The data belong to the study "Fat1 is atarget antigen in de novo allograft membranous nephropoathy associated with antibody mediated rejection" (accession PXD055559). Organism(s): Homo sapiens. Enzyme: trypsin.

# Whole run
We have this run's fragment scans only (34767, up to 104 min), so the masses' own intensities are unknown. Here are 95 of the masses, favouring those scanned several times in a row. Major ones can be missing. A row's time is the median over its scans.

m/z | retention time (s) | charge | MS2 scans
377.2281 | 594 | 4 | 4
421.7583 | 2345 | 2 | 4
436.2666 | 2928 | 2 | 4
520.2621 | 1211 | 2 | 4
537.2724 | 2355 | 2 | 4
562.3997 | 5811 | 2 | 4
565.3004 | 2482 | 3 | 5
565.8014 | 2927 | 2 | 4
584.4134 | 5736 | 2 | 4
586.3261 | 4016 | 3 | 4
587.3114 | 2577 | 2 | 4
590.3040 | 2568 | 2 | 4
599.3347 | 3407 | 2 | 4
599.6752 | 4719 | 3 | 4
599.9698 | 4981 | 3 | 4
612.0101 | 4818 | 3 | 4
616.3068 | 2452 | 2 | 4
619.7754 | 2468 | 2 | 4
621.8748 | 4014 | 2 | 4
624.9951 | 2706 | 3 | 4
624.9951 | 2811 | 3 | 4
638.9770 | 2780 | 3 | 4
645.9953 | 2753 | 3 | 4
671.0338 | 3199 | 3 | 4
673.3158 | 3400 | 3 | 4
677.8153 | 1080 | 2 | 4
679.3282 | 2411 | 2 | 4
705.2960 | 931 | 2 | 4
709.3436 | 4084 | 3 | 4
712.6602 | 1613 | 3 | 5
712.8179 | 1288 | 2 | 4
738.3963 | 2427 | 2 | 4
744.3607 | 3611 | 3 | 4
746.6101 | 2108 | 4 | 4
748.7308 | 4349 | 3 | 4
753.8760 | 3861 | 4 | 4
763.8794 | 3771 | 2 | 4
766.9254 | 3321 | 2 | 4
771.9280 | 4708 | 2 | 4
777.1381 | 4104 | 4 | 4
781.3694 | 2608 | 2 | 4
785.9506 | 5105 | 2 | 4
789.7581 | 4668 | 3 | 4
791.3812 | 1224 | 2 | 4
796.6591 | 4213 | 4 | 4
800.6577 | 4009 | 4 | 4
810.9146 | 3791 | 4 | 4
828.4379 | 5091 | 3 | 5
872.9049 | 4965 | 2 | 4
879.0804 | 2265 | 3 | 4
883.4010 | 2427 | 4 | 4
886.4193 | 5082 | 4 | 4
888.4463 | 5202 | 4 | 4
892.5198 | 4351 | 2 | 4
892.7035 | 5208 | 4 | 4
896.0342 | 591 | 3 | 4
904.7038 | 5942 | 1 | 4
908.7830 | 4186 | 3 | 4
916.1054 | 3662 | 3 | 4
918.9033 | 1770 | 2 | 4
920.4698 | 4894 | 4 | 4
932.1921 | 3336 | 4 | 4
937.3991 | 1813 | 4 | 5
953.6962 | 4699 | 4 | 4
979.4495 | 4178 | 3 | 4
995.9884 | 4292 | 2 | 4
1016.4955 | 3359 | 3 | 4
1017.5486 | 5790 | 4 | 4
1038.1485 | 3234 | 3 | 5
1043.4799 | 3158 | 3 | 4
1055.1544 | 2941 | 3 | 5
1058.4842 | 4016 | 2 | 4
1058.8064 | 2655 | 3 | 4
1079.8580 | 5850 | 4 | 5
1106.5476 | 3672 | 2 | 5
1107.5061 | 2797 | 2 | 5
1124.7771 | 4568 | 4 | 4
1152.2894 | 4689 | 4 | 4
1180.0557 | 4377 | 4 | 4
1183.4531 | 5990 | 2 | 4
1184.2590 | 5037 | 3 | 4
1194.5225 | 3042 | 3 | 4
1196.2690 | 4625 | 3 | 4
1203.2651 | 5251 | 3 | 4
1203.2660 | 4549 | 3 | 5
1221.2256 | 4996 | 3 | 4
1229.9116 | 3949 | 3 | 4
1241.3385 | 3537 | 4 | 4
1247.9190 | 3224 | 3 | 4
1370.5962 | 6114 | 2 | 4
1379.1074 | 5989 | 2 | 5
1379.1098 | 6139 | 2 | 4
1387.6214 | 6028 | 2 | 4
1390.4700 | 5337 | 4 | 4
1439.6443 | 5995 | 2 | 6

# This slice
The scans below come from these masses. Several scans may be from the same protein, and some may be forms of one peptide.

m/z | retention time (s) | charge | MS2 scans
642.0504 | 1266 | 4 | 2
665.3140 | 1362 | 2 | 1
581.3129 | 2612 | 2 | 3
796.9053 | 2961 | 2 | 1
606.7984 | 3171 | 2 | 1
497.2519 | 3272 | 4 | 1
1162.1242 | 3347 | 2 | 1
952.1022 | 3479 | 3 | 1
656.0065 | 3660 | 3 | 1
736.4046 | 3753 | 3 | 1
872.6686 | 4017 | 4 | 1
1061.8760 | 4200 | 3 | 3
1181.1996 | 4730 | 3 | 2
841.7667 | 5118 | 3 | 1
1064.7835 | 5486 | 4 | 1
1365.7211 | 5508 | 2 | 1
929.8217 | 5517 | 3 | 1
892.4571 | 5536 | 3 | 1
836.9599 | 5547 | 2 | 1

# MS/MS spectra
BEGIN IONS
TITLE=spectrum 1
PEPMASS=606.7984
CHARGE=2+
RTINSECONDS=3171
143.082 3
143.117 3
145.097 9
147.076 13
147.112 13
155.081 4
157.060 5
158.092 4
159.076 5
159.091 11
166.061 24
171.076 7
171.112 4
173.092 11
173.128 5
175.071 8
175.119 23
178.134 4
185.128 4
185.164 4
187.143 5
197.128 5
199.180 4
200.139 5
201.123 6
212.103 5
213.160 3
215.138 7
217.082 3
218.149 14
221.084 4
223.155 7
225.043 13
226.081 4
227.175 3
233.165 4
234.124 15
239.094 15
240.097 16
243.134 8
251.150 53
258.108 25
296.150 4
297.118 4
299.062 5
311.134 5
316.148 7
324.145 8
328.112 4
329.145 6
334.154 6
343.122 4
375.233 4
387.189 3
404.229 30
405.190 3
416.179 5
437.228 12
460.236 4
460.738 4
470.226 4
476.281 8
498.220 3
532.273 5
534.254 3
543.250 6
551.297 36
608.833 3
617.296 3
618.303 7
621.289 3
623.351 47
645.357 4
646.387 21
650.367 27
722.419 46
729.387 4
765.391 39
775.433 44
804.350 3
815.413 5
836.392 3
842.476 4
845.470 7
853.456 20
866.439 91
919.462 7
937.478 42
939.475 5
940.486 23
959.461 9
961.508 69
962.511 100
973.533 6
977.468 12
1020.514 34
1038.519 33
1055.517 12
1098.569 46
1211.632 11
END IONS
Peptide candidates: {"SSTATDVFWAK": 0.99}
Protein: Prothrombin (F2, P00734)
Annotation: a2 147.08, y1 147.11, b2-H2O 157.06, W immonium 159.09, b2 175.07, y2-H2O 200.14, y2-NH3 201.12, y2 218.15, b3-H2O 258.11, int. TDV 316.15, b4-H2O 329.15, int. ATDV 387.19, y3 404.23, int. FWA 405.19, y8-H2O++ 460.24, y8-H2O++ isotope 460.74, y4 551.30, y5 650.37, y6 765.39, y7 866.44, y8-H2O 919.46, y8 937.48, y9-H2O 1020.51, y9 1038.52

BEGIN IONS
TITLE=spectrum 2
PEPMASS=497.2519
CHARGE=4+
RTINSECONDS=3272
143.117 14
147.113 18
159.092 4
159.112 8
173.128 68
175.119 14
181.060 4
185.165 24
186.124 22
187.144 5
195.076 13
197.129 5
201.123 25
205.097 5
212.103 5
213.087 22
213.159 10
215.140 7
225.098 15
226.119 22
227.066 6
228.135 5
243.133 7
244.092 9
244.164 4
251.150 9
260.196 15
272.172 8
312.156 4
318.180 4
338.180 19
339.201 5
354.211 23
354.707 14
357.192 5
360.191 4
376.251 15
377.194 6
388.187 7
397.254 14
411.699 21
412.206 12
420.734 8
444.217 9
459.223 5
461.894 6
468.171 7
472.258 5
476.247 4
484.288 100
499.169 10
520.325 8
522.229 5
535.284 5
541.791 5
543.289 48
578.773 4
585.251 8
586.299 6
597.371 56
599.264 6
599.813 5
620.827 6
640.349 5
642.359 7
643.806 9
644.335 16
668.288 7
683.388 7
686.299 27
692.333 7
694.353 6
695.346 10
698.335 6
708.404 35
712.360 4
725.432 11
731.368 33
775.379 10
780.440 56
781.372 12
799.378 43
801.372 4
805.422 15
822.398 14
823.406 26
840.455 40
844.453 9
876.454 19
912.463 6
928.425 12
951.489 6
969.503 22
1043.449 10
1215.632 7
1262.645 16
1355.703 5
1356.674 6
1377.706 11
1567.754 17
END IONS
Peptide candidates: {"K[Methyl]GDEHLEKPQQLC[Carbamidomethyl]AYR": 0.20, "TINLQNEGFTC[Carbamidomethyl]TIRYR": 0.05}
More than one sequence is compatible with the scan.
Protein: Methyl-CpG-binding domain protein 3-like 2 (MBD3L2, Q8NHZ7) (or a close relative), if the peptide is right
Annotation, assuming the first: y1 175.12, y2 338.18, b7++ 412.21, b4 444.22, b8++ 476.25, b6 694.35, b7 823.41, b8 951.49

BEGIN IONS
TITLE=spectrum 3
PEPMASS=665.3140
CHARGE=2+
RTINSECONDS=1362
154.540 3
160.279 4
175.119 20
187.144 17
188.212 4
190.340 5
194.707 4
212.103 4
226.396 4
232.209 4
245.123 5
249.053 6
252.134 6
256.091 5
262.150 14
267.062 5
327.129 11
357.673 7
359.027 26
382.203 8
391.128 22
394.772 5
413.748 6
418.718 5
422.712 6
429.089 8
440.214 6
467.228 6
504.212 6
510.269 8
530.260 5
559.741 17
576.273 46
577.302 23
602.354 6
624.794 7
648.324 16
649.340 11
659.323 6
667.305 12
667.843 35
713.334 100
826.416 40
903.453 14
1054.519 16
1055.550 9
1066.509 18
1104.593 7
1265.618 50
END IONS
Peptide candidates: {"M[Oxidation]QDLIHGQESR": 0.99}
Protein: Nuclear receptor-interacting protein 2 (NRIP2, Q9BQI9)
Annotation: y1 175.12, b2-CH4SO 212.10, y2-NH3 245.12, y2 262.15, b3-CH4SO 327.13, b3 391.13, b4-CH4SO 440.21, b4 504.21, y5 576.27, y6 713.33, y7 826.42, y9 1054.52

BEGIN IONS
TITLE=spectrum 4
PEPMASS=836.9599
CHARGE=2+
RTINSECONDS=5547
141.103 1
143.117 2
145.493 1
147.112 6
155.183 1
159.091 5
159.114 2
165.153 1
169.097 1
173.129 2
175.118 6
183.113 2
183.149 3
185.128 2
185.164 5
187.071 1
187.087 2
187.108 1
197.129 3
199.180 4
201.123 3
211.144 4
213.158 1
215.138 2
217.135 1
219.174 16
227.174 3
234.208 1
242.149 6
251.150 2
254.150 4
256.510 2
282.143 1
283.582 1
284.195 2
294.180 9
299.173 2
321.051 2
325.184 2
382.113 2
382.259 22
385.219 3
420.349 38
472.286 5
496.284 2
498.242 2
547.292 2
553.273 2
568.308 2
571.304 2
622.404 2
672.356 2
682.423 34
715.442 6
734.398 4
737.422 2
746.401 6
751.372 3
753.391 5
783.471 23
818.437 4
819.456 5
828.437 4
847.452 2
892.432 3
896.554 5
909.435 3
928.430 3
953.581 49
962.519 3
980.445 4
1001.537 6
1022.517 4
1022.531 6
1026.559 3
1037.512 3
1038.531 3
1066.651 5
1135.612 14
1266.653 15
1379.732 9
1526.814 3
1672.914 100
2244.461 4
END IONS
Peptide candidates: {"RLDFTEFLLMIFK": 0.90}
Protein: Filaggrin-2 (FLG2, Q5D862), a common contaminant
Annotation: y1 147.11, y2 294.18, b3 385.22, b9++ 568.31, prec-NH3++ 828.44, b7 909.44, b8 1022.53, b9 1135.61, b10 1266.65, b11 1379.73, b12 1526.81, prec 1672.91

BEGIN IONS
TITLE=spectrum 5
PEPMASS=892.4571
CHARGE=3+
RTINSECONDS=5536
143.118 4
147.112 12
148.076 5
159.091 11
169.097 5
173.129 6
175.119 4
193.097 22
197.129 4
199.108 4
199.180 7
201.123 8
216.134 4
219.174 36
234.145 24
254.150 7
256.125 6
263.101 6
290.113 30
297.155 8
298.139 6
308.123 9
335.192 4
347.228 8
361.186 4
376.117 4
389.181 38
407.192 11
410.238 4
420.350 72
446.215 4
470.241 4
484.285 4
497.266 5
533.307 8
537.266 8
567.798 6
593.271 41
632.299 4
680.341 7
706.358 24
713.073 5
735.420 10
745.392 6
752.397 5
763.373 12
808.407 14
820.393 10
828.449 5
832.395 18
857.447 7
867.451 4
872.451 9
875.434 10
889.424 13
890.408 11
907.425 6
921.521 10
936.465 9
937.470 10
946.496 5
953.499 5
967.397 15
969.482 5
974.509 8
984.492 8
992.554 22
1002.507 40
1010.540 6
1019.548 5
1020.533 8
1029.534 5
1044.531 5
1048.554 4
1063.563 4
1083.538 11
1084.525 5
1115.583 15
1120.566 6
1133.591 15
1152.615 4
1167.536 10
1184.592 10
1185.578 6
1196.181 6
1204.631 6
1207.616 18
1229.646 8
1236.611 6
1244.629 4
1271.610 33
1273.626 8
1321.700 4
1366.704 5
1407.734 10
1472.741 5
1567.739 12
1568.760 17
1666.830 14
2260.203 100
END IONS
Peptide candidates: {"[Carbamidomethyl]-YSVWIGGSILASLSTFQQM[Oxidation]WISK": 0.75}
Protein: Actin, cytoplasmic 2 (ACTG1, P63261) (or a close relative), if the peptide is right
Annotation: y1 147.11, W immonium 159.09, int. SI-CO 173.13, a1 193.10, int. SI 201.12, y2-H2O 216.13, y2 234.15, b2-H2O 290.11, b2 308.12, y3 347.23, b3-H2O 389.18, b3 407.19, y4 533.31, b4 593.27, y5 680.34, b5 706.36, b6 763.37, y6 808.41, b7 820.39, b8-H2O 889.42, b8 907.43, y7 936.47, y7 isotope 937.47, b9-H2O 1002.51, b9 1020.53, y8 1083.54, b10-H2O 1115.58, b10 1133.59, y9-NH3 1167.54, y9 1184.59, b11 1204.63, y10-CH4SO 1207.62, y10 1271.61, y11-H2O 1366.70

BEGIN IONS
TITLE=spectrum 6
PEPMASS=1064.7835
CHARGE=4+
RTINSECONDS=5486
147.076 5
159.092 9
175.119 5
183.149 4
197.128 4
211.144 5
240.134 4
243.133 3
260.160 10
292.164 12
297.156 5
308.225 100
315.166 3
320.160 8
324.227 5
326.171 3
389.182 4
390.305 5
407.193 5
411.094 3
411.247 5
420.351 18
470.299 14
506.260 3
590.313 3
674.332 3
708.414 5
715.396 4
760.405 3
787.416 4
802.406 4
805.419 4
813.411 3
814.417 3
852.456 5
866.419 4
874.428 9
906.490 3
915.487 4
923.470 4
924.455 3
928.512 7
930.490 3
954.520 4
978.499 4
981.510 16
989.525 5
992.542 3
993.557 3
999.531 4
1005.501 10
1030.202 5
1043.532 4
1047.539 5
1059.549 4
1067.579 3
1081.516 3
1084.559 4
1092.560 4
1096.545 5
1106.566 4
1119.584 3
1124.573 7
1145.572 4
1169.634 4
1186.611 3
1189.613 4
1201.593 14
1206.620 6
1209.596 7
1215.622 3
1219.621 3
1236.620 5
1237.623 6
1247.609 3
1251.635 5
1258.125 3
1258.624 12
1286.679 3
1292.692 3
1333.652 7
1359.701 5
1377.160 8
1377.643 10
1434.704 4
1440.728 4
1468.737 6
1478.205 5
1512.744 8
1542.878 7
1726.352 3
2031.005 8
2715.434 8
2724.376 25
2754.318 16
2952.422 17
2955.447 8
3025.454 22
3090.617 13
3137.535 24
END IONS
Peptide candidates: {"K[Formyl]YSVWIGGSILASLSTFQQMWISKQEYDESGPSIVHR": 0.85, "[Formyl]-KYSVWIGGSILASLSTFQQMWISKQEYDESGPSIVHR": 0.05}
These differ only in where the modification sits.
Protein: Actin, cytoplasmic 2 (ACTG1, P63261) (or a close relative)
Annotation, assuming the first: W immonium 159.09, y1 175.12, a2 292.16, int. IGGS 315.17, b2 320.16, b3-H2O 389.18, b3 407.19, y3 411.25, b4 506.26, b5-H2O 674.33, y6 708.41, b6-H2O 787.42, b6 805.42, y8 852.46, y15++ 866.42, y9 981.51, y18++ 1081.52, b28+++ 1092.56, y10 1096.55, b10 1119.58, y19++ 1145.57, b21++ 1206.62, y20++ 1209.60, b11-NH3 1215.62, b12-NH3 1286.68, y22++ 1333.65, y23++ 1377.16, y26++ 1512.74, y31++ 1726.35, y17 2031.01, y27 3137.54

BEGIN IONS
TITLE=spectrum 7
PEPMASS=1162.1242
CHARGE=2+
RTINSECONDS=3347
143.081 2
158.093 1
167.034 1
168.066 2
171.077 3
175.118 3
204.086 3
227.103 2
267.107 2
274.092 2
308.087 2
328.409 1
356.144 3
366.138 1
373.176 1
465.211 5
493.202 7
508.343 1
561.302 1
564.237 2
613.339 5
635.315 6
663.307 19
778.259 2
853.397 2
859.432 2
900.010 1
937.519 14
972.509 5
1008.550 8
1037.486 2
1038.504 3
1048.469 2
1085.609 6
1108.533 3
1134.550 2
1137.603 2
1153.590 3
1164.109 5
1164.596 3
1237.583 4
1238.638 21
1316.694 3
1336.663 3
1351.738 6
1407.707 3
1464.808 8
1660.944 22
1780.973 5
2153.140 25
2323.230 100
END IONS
Peptide candidates: {"VAPEEHPVLLTEAPLNPK[Formyl]ANR": 0.80}
Protein: Actin, cytoplasmic 2 (ACTG1, P63261) (or a close relative), if the peptide is right
Annotation: y1-NH3 158.09, y1 175.12, int. PE 227.10, int. EH 267.11, int. PEE 356.14, int. PEEH 493.20, y5 613.34, a6 635.32, b6 663.31, b8 859.43, y8 937.52, b9 972.51, y9 1008.55, b10 1085.61, y10 1137.60, prec-NH3++ 1153.59, y11 1238.64, y12 1351.74, y13 1464.81, y15 1660.94, y16-NH3 1780.97, y19 2153.14, prec 2323.23

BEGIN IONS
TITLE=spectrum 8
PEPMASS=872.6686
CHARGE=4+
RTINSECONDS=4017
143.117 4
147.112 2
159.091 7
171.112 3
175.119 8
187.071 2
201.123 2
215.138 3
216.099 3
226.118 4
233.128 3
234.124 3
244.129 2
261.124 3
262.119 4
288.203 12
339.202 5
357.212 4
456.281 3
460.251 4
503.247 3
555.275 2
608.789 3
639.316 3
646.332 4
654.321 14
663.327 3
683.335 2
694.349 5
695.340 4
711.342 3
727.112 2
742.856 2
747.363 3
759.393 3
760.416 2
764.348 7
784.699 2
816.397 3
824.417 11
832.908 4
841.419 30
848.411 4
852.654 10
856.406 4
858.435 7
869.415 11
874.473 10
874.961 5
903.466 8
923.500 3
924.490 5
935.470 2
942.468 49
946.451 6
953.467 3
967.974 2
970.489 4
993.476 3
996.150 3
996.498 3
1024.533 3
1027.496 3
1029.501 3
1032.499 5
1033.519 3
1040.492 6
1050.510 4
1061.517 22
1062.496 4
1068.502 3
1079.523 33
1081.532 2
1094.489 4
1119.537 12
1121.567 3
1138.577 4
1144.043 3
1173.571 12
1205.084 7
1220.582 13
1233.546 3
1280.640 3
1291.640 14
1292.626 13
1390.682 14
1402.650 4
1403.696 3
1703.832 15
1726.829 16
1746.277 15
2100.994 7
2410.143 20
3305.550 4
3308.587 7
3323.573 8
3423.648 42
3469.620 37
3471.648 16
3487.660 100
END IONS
Peptide candidates: no reliable match

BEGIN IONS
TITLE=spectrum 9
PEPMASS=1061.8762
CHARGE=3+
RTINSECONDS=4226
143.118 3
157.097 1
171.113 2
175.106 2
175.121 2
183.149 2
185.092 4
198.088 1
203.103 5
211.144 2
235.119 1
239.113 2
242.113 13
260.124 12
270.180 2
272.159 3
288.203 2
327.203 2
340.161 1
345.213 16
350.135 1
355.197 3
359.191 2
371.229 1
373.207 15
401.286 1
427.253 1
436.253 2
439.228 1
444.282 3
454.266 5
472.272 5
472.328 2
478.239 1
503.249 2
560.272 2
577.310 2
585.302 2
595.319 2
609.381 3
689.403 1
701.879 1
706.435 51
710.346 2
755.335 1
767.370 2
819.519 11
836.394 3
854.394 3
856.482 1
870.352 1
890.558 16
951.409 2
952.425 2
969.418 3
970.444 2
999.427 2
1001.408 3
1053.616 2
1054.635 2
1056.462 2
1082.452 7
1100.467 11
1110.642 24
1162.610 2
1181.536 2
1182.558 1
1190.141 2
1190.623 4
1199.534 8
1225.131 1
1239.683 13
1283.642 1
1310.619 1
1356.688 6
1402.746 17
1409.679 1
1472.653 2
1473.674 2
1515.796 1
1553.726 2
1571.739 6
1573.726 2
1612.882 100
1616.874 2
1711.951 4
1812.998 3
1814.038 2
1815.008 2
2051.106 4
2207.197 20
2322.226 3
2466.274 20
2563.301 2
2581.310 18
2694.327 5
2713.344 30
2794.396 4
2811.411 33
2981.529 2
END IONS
Peptide candidates: {"TTGIVMDSGDGVTHTVPIYEGYALPHAILR": 0.99}
Protein: Actin, cytoplasmic 2 (ACTG1, P63261) (or a close relative)
Annotation: int. GI-CO 143.12, int. GV 157.10, int. GI 171.11, a2 175.11, y1 175.12, int. PI-CO 183.15, b2-H2O 185.09, b2 203.10, int. PI 211.14, int. PH 235.12, int. TH 239.11, b3-H2O 242.11, b3 260.12, int. GIV 270.18, int. TGI 272.16, y2 288.20, int. THT 340.16, a4 345.21, int. YEG 350.14, b4-H2O 355.20, int. TGIV 371.23, b4 373.21, y3 401.29, int. VTHT 439.23, a5 444.28, b5-H2O 454.27, b5 472.27, y4 472.33, int. PIYE 503.25, int. PIYEG 560.27, b6-H2O 585.30, y5 609.38, y6-NH3 689.40, y12++ 701.88, y6 706.44, y7 819.52, y15++ 856.48, y8 890.56, y9 1053.62, y10 1110.64, y23-NH3++ 1225.13, y11 1239.68, y12 1402.75, b16-H2O 1553.73, b16 1571.74, y14 1612.88, y15 1711.95, y16 1813.00, y18 2051.11, y20 2207.20, y21 2322.23, y23 2466.27, y24-H2O 2563.30, y24 2581.31, y26-NH3 2794.40, y26 2811.41, y28 2981.53

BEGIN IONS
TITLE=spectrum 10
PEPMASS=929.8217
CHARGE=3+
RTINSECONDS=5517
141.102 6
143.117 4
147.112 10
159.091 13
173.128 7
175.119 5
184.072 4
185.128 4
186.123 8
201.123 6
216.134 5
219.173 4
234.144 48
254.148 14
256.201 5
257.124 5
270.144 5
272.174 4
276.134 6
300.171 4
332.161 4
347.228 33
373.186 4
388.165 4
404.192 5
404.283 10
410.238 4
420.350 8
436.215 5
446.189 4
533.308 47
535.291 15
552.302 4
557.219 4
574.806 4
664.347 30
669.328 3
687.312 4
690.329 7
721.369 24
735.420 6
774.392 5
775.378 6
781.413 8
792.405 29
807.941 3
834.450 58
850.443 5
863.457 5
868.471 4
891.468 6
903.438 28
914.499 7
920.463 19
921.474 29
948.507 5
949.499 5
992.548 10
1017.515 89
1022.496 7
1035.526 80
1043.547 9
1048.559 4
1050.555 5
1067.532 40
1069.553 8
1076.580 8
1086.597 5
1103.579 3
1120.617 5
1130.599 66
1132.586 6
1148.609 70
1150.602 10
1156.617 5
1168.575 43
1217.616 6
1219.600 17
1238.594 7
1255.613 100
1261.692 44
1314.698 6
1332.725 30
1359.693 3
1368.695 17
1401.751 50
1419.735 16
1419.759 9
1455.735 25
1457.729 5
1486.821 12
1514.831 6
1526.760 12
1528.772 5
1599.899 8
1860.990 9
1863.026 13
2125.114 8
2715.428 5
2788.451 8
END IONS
Peptide candidates: {"[Carbamidomethyl]-KYSVWIGGSILASLSTFQQMWISK": 0.65, "K[Carbamidomethyl]YSVWIGGSILASLSTFQQMWISK": 0.20}
These differ only in where the modification sits.
Protein: Actin, cytoplasmic 2 (ACTG1, P63261) (or a close relative)
Annotation, assuming the first: y1 147.11, W immonium 159.09, int. SI-CO 173.13, int. LA 185.13, b1 186.12, int. SI 201.12, y2-H2O 216.13, y2 234.14, int. QQ 257.12, int. WI-CO 272.17, int. FQ 276.13, int. WI 300.17, b2-NH3 332.16, y3 347.23, int. SVW 373.19, int. QQM 388.17, int. FQQ 404.19, b3 436.22, y4 533.31, b4 535.29, b10++ 574.81, y5 664.35, b5 721.37, y6-H2O 774.39, y6-NH3 775.38, y6 792.41, b6 834.45, b7 891.47, y7-NH3 903.44, y7 920.46, b9-H2O 1017.52, b9 1035.53, y8 1067.53, a10 1120.62, b10-H2O 1130.60, b10 1148.61, y9 1168.58, y10-NH3 1238.59, y10 1255.61, b11 1261.69, b12 1332.73, y11 1368.70, b13-H2O 1401.75, b13 1419.76, y12 1455.74, b14-H2O 1514.83, y13 1526.76

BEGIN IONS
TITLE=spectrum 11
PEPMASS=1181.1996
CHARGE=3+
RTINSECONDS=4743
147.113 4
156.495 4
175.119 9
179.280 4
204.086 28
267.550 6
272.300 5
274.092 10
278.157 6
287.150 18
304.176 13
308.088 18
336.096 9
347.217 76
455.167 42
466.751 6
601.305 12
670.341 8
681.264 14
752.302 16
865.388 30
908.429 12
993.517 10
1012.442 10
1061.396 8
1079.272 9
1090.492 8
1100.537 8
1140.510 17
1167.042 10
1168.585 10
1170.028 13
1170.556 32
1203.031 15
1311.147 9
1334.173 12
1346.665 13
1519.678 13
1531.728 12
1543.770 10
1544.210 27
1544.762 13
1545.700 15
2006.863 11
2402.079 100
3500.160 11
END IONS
Peptide candidates: {"FRC[Trioxidation]PEALFQPSFLGM[Oxidation]ESC[Carbamidomethyl]GIHETTFNSIMK": 0.25, "FRC[Trioxidation]PEALFQP[Oxidation]SFLGMESC[Carbamidomethyl]GIHETTFNSIMK": 0.10}
These differ only in where the modification sits.
Protein: Actin, cytoplasmic 2 (ACTG1, P63261) (or a close relative), if the peptide is right
Annotation, assuming the first: y1 147.11, y2 278.16, b2-NH3 287.15, b2 304.18, b3 455.17, b5 681.26, b6 752.30, b7 865.39, b9 1140.51, y27++ 1544.21, y21 2402.08

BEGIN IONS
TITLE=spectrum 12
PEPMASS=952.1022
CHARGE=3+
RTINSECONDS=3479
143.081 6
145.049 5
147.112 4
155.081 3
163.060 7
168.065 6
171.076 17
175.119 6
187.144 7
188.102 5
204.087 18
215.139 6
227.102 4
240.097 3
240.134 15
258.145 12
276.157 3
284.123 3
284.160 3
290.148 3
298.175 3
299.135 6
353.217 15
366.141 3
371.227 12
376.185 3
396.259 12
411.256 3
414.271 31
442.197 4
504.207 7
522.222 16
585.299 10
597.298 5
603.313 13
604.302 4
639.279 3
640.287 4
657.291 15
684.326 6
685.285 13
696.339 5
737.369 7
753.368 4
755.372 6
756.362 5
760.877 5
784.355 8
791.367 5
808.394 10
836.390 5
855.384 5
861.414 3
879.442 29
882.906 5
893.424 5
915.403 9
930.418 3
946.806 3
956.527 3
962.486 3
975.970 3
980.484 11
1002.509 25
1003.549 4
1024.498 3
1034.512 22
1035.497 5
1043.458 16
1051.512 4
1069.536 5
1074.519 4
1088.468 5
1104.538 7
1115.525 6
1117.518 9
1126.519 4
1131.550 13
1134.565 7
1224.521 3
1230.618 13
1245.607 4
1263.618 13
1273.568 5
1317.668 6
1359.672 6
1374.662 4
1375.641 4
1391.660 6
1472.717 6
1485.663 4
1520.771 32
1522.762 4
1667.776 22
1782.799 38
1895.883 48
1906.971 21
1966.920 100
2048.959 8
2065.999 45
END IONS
Peptide candidates: {"EKLC[Carbamidomethyl]YVALDFEQEM[Oxidation]AMAASSSSLEK selected as M+1": 0.30, "EKLC[Carbamidomethyl]YVALDFEQEMAM[Oxidation]AASSSSLEK selected as M+1": 0.20}
These differ only in where the modification sits.
Protein: POTE ankyrin domain family member I (POTEI, P0CG38), if the peptide is right
Annotation, assuming the first: y1 147.11, b2-H2O 240.13, b2 258.15, y2 276.16, b3-H2O 353.22, b3 371.23, y7 737.37, y8-NH3 791.37, y8 808.39, y9-H2O 861.41, y9 879.44, b9-H2O 1074.52, b22-NH3++ 1224.52, y14 1485.66

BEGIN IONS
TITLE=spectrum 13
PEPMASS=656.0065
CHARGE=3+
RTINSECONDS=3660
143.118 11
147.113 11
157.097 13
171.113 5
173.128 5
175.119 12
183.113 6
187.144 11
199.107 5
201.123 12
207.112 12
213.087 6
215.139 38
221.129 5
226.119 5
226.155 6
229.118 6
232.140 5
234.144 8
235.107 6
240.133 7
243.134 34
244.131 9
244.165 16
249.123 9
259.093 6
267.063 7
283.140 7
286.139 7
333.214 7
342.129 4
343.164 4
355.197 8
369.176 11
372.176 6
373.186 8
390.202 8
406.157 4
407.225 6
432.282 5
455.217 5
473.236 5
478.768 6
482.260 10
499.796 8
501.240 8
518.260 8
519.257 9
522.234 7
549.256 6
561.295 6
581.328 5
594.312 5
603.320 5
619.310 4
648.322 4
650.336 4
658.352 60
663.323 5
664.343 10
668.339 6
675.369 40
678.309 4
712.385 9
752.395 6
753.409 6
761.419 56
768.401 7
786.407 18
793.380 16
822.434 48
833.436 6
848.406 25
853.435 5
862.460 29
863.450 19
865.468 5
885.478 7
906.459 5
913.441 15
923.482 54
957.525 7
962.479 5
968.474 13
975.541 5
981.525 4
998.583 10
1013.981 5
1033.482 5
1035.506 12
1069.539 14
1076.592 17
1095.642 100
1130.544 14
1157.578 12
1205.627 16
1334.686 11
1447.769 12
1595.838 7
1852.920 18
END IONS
Peptide candidates: {"IEEFLEETLTPEKYPK": 0.99}
Protein: Chloride intracellular channel protein 5 (CLIC5, Q9NZA1)
Annotation: y1 147.11, a2 215.14, y2-H2O 226.16, b2 243.13, y2 244.17, int. PEK 355.20, b3 372.18, y3-NH3 390.20, y3 407.23, b4-H2O 501.24, int. PEKY 518.26, y10-H2O++ 594.31, y10++ 603.32, prec-NH3+++ 650.34, y6 761.42, y14-H2O++ 853.44, y7 862.46, y8-H2O 957.53, y8 975.54, y9 1076.59, y10 1205.63, y11 1334.69, y12 1447.77, y15 1852.92

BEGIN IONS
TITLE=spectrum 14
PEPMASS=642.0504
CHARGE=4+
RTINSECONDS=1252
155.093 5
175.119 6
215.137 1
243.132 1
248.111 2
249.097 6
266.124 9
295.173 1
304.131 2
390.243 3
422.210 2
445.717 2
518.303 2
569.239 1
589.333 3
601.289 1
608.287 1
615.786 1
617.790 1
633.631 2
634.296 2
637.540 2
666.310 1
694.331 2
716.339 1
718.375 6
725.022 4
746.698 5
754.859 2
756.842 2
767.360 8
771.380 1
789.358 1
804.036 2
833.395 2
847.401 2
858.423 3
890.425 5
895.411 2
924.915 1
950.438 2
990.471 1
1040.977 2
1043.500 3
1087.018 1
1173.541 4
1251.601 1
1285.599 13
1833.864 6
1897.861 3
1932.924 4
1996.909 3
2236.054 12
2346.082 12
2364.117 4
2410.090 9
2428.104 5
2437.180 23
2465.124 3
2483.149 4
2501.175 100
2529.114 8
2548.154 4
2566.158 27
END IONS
Peptide candidates: {"HQGVM[Oxidation]VGMGQK[Acetyl]DSYVGDEAQSKR": 0.55}
Protein: Actin, cytoplasmic 2 (ACTG1, P63261) (or a close relative), if the peptide is right
Annotation: y1 175.12, b2-H2O 248.11, b2-NH3 249.10, b2 266.12, y5++ 295.17, int. GVM[Oxidation] 304.13, y3 390.24, b4 422.21, y8++ 445.72, y4 518.30, b5 569.24, y5 589.33, prec-H2O++++ 637.54, y18+++ 666.31, y6 718.38, y21+++ 767.36, y7 833.40, y8 890.43, y18-NH3++ 990.47, y17 1897.86, y18 1996.91, y21-CH4SO 2236.05, y22-CH4SO 2364.12, y22-H2O 2410.09, y22 2428.10

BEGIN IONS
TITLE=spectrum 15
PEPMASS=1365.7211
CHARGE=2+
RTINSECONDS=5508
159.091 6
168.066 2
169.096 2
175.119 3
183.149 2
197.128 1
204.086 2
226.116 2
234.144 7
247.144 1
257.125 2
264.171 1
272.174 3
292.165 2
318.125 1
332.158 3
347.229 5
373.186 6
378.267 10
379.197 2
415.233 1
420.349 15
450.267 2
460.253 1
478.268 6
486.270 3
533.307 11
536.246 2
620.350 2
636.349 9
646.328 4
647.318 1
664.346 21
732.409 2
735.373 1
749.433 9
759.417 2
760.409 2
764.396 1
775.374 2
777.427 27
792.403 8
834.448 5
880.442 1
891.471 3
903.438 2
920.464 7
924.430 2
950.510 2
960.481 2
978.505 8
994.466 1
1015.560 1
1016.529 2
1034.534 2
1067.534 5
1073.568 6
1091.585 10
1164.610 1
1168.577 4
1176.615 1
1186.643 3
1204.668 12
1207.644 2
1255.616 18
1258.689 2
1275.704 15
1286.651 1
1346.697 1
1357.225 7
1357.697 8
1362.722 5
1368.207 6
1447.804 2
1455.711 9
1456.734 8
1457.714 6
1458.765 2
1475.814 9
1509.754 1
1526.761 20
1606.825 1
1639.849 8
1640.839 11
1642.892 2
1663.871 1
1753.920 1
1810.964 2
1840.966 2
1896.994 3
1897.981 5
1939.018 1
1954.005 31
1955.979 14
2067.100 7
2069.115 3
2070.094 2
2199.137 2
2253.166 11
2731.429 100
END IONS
Peptide candidates: {"KYSVWIGGSILASLSTFQQMWISK": 0.99}
Protein: Actin, cytoplasmic 2 (ACTG1, P63261) (or a close relative)
Annotation: W immonium 159.09, y2 234.14, int. QQ 257.13, a2 264.17, b2 292.17, int. MW 318.13, y3 347.23, int. SVW 373.19, b3 379.20, a4 450.27, b4-H2O 460.25, b4 478.27, int. SVWI 486.27, y4 533.31, int. YSVW 536.25, a5 636.35, b5-H2O 646.33, b5-NH3 647.32, b5 664.35, a6 749.43, b6-H2O 759.42, b6-NH3 760.41, y6-NH3 775.37, b6 777.43, y6 792.40, b7 834.45, b8 891.47, y7-NH3 903.44, y7 920.46, a9 950.51, b9-H2O 960.48, b9 978.51, y8 1067.53, b10-H2O 1073.57, b10 1091.59, y9 1168.58, y21++ 1176.62, b11-H2O 1186.64, b11 1204.67, y10 1255.62, b12-NH3 1258.69, b12 1275.70, b13 1362.72, y12 1455.71, b14 1475.81, y13-NH3 1509.75, y13 1526.76, y14 1639.85, y14 isotope 1640.84, b17 1810.96, y17 1896.99, b18 1939.02, y18 1954.01, b19 2067.10, y20 2253.17

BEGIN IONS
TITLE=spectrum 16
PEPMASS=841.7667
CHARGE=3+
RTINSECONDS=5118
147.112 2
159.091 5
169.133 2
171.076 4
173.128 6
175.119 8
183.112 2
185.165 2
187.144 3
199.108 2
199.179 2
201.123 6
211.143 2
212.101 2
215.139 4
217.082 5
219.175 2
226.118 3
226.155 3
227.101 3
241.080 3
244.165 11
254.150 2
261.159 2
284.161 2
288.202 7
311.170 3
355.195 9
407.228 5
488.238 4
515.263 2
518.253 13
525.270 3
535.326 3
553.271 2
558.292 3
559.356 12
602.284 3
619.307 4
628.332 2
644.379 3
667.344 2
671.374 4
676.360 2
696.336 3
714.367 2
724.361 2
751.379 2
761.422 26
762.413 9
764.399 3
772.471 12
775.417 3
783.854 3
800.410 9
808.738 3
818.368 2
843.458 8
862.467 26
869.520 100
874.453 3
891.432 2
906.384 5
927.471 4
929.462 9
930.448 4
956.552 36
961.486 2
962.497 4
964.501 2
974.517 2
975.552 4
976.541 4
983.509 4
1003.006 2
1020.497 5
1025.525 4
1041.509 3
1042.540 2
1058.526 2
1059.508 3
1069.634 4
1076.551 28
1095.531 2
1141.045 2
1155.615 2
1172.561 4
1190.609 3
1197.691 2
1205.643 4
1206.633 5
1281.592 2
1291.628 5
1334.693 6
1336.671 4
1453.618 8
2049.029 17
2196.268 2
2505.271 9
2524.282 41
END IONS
Against scan 13, this peptide measures about 557.28 Da heavier. The peaks in common include scan 13's y1, y2, y3, y6, y7, y8, y10 and y11. Shifted by that mass: that scan's b2 to 800.41 (b7 here), b3 to 929.46 (b8 here).
Peptide candidates: {"TDVNKIEEFLEETLTPEKYPK": 0.99}
Protein: Chloride intracellular channel protein 5 (CLIC5, Q9NZA1)
Annotation: y1 147.11, b2 217.08, y2-H2O 226.16, y2 244.17, int. PEK 355.20, y3 407.23, y4 535.33, b5 558.29, b6 671.37, b12++ 724.36, y6 761.42, b7 800.41, y7 862.47, b8 929.46, y16-H2O++ 974.52, y8 975.55, y16++ 983.51, b9-H2O 1058.53, b9-NH3 1059.51, y10 1205.64, y11 1334.69

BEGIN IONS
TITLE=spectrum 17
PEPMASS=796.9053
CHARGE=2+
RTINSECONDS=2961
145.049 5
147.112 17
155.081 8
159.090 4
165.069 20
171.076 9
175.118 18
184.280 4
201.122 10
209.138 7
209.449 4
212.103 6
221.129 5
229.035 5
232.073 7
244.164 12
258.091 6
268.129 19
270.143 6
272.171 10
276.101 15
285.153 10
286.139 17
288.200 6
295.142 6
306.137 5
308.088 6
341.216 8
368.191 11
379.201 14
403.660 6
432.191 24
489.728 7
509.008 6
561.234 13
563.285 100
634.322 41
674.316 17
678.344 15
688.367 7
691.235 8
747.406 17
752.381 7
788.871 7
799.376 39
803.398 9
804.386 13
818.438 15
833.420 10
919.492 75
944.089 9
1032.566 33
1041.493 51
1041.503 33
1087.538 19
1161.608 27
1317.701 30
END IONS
Peptide candidates: {"M[Oxidation]QK[Formyl]EITALAPSTMK": 0.90}
Protein: Actin, cytoplasmic 2 (ACTG1, P63261) (or a close relative)
Annotation: y1 147.11, b2-CH4SO 212.10, b2-H2O 258.09, int. K[Formyl]E-H2O 268.13, b2 276.10, int. QK[Formyl] 285.15, int. K[Formyl]E 286.14, b3-CH4SO 368.19, y3 379.20, b3 432.19, b4 561.23, y5 563.29, y6 634.32, b5 674.32, y7 747.41, y8 818.44, y9 919.49, y10 1032.57, y11 1161.61, y12 1317.70

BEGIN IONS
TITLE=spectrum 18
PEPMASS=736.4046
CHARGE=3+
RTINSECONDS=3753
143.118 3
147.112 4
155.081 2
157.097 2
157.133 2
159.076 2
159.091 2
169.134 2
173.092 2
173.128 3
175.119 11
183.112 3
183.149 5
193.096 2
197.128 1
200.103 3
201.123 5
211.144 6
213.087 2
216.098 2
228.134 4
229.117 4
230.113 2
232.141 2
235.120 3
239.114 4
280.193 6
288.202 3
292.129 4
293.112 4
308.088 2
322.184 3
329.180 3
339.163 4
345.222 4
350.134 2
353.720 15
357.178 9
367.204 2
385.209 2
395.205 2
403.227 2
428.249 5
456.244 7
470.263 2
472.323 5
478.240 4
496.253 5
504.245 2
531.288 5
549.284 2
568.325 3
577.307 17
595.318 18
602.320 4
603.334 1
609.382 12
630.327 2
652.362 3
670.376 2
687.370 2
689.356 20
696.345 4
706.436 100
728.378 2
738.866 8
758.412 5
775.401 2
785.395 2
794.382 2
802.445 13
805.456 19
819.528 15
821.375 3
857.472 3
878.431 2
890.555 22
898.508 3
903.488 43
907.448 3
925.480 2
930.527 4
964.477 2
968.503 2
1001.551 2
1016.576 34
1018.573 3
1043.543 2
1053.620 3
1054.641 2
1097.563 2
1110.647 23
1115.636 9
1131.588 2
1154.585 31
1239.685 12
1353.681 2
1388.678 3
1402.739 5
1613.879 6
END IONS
Relative to scan 9, this peptide measures about 976.41 Da lighter. The peaks in common include that scan's y5, y6, y7, y8, y9, y10, y11 and y12. Moved by the same mass: scan 9's b16 to 595.32 (b6 here).
Peptide candidates: {"GVTHTVPIYEGYALPHAILR": 0.99}
Protein: Actin, cytoplasmic 2 (ACTG1, P63261) (or a close relative)
Annotation: b2 157.10, int. VP-CO 169.13, int. VT-CO 173.13, y1 175.12, int. VT-H2O 183.11, int. PI-CO 183.15, int. VP 197.13, int. VT 201.12, int. PI 211.14, int. PH 235.12, int. TH 239.11, y2 288.20, int. GYA 292.13, int. YE 293.11, int. HAI 322.18, int. YEG 350.13, y6++ 353.72, b4 395.21, b8++ 403.23, y4 472.32, b5-H2O 478.24, b5 496.25, b10++ 549.28, b6-H2O 577.31, b6 595.32, y5 609.38, y6 706.44, y13++ 758.41, b8 805.46, y7 819.53, y8 890.56, y9 1053.62, b10 1097.56, y10 1110.65, b11 1154.59, y11 1239.69, b13 1388.68, y12 1402.74

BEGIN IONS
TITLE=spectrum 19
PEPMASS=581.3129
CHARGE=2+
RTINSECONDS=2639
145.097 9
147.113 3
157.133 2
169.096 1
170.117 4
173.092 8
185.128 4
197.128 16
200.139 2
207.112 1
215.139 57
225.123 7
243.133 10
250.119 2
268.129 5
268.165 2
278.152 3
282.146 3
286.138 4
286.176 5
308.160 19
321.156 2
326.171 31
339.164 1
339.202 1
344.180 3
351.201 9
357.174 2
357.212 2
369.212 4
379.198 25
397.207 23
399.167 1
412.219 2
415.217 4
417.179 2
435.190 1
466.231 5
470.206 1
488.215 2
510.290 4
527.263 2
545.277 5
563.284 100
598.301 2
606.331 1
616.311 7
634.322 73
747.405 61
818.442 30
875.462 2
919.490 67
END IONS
Relative to scan 17, the neutral mass is about 431.18 Da lighter. The peaks in common include scan 17's y1, y3, y5, y6, y7, y8 and y9. Moved by the same mass: scan 17's b5 to 243.13 (b2 here).
Peptide candidates: {"EITALAPSTMK": 0.99}
Protein: Actin, cytoplasmic 2 (ACTG1, P63261) (or a close relative)
Annotation: int. TA-CO 145.10, y1 147.11, int. AL-CO 157.13, int. AP 169.10, int. TA 173.09, int. AL 185.13, a2 215.14, b2-H2O 225.12, b2 243.13, int. PST-H2O 268.13, int. ITA-H2O 268.17, y2 278.15, y5++ 282.15, int. PST 286.14, int. ITA 286.18, b3-H2O 326.17, b3 344.18, int. APST 357.17, int. TALA 357.21, int. LAPS 369.21, y3 379.20, b4-H2O 397.21, b4 415.22, int. PSTM 417.18, y4 466.23, b5-H2O 510.29, y5-H2O 545.28, y5 563.28, y6-H2O 616.31, y6 634.32, y7 747.41, y8 818.44, y9 919.49

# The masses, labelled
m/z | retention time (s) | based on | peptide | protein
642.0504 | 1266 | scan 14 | HQGVM[Oxidation]VGMGQK[Acetyl]DSYVGDEAQSKR (uncertain) | ACTG1 (or a close relative), if the peptide is right
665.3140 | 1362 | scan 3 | M[Oxidation]QDLIHGQESR | NRIP2
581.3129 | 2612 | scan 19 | EITALAPSTMK | ACTG1 (or a close relative)
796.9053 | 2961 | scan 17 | M[Oxidation]QK[Formyl]EITALAPSTMK | ACTG1 (or a close relative)
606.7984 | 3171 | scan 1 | SSTATDVFWAK | F2
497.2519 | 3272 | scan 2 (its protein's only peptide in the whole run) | K[Methyl]GDEHLEKPQQLC[Carbamidomethyl]AYR (only a guess) | MBD3L2 (or a close relative), if the peptide is right (rests on one peptide)
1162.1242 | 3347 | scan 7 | VAPEEHPVLLTEAPLNPK[Formyl]ANR (uncertain) | ACTG1 (or a close relative), if the peptide is right
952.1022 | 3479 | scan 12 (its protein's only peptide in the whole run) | EKLC[Carbamidomethyl]YVALDFEQEM[Oxidation]AMAASSSSLEK selected as M+1 (only a guess) | POTEI, if the peptide is right (rests on one peptide)
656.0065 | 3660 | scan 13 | IEEFLEETLTPEKYPK | CLIC5
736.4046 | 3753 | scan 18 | GVTHTVPIYEGYALPHAILR | ACTG1 (or a close relative)
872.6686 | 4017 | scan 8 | unknown | -
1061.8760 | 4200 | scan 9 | TTGIVMDSGDGVTHTVPIYEGYALPHAILR | ACTG1 (or a close relative)
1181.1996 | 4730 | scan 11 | FRC[Trioxidation]PEALFQPSFLGM[Oxidation]ESC[Carbamidomethyl]GIHETTFNSIMK (only a guess) | ACTG1 (or a close relative), if the peptide is right
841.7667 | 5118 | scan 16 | TDVNKIEEFLEETLTPEKYPK | CLIC5
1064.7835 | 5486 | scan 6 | K[Formyl]YSVWIGGSILASLSTFQQMWISKQEYDESGPSIVHR (site uncertain) | ACTG1 (or a close relative)
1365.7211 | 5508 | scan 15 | KYSVWIGGSILASLSTFQQMWISK | ACTG1 (or a close relative)
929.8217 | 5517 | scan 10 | [Carbamidomethyl]-KYSVWIGGSILASLSTFQQMWISK (site uncertain) | ACTG1 (or a close relative)
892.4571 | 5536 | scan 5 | [Carbamidomethyl]-YSVWIGGSILASLSTFQQM[Oxidation]WISK (uncertain) | ACTG1 (or a close relative), if the peptide is right
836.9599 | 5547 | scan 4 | RLDFTEFLLMIFK | FLG2, a contaminant

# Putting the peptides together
- Scans 6, 9, 10, 15, 17, 18 and 19: 6 peptides of Actin, cytoplasmic 2 (ACTG1, P63261). These scans cover residues 148-177, 313-326 and 336-372 of its 375 residues. Each could also come from a close relative. Scans 5, 7, 11 and 14 may belong here too.
- Scans 13 and 16: 2 peptides of Chloride intracellular channel protein 5 (CLIC5, Q9NZA1). These scans cover residues 242-262 of its 410 residues.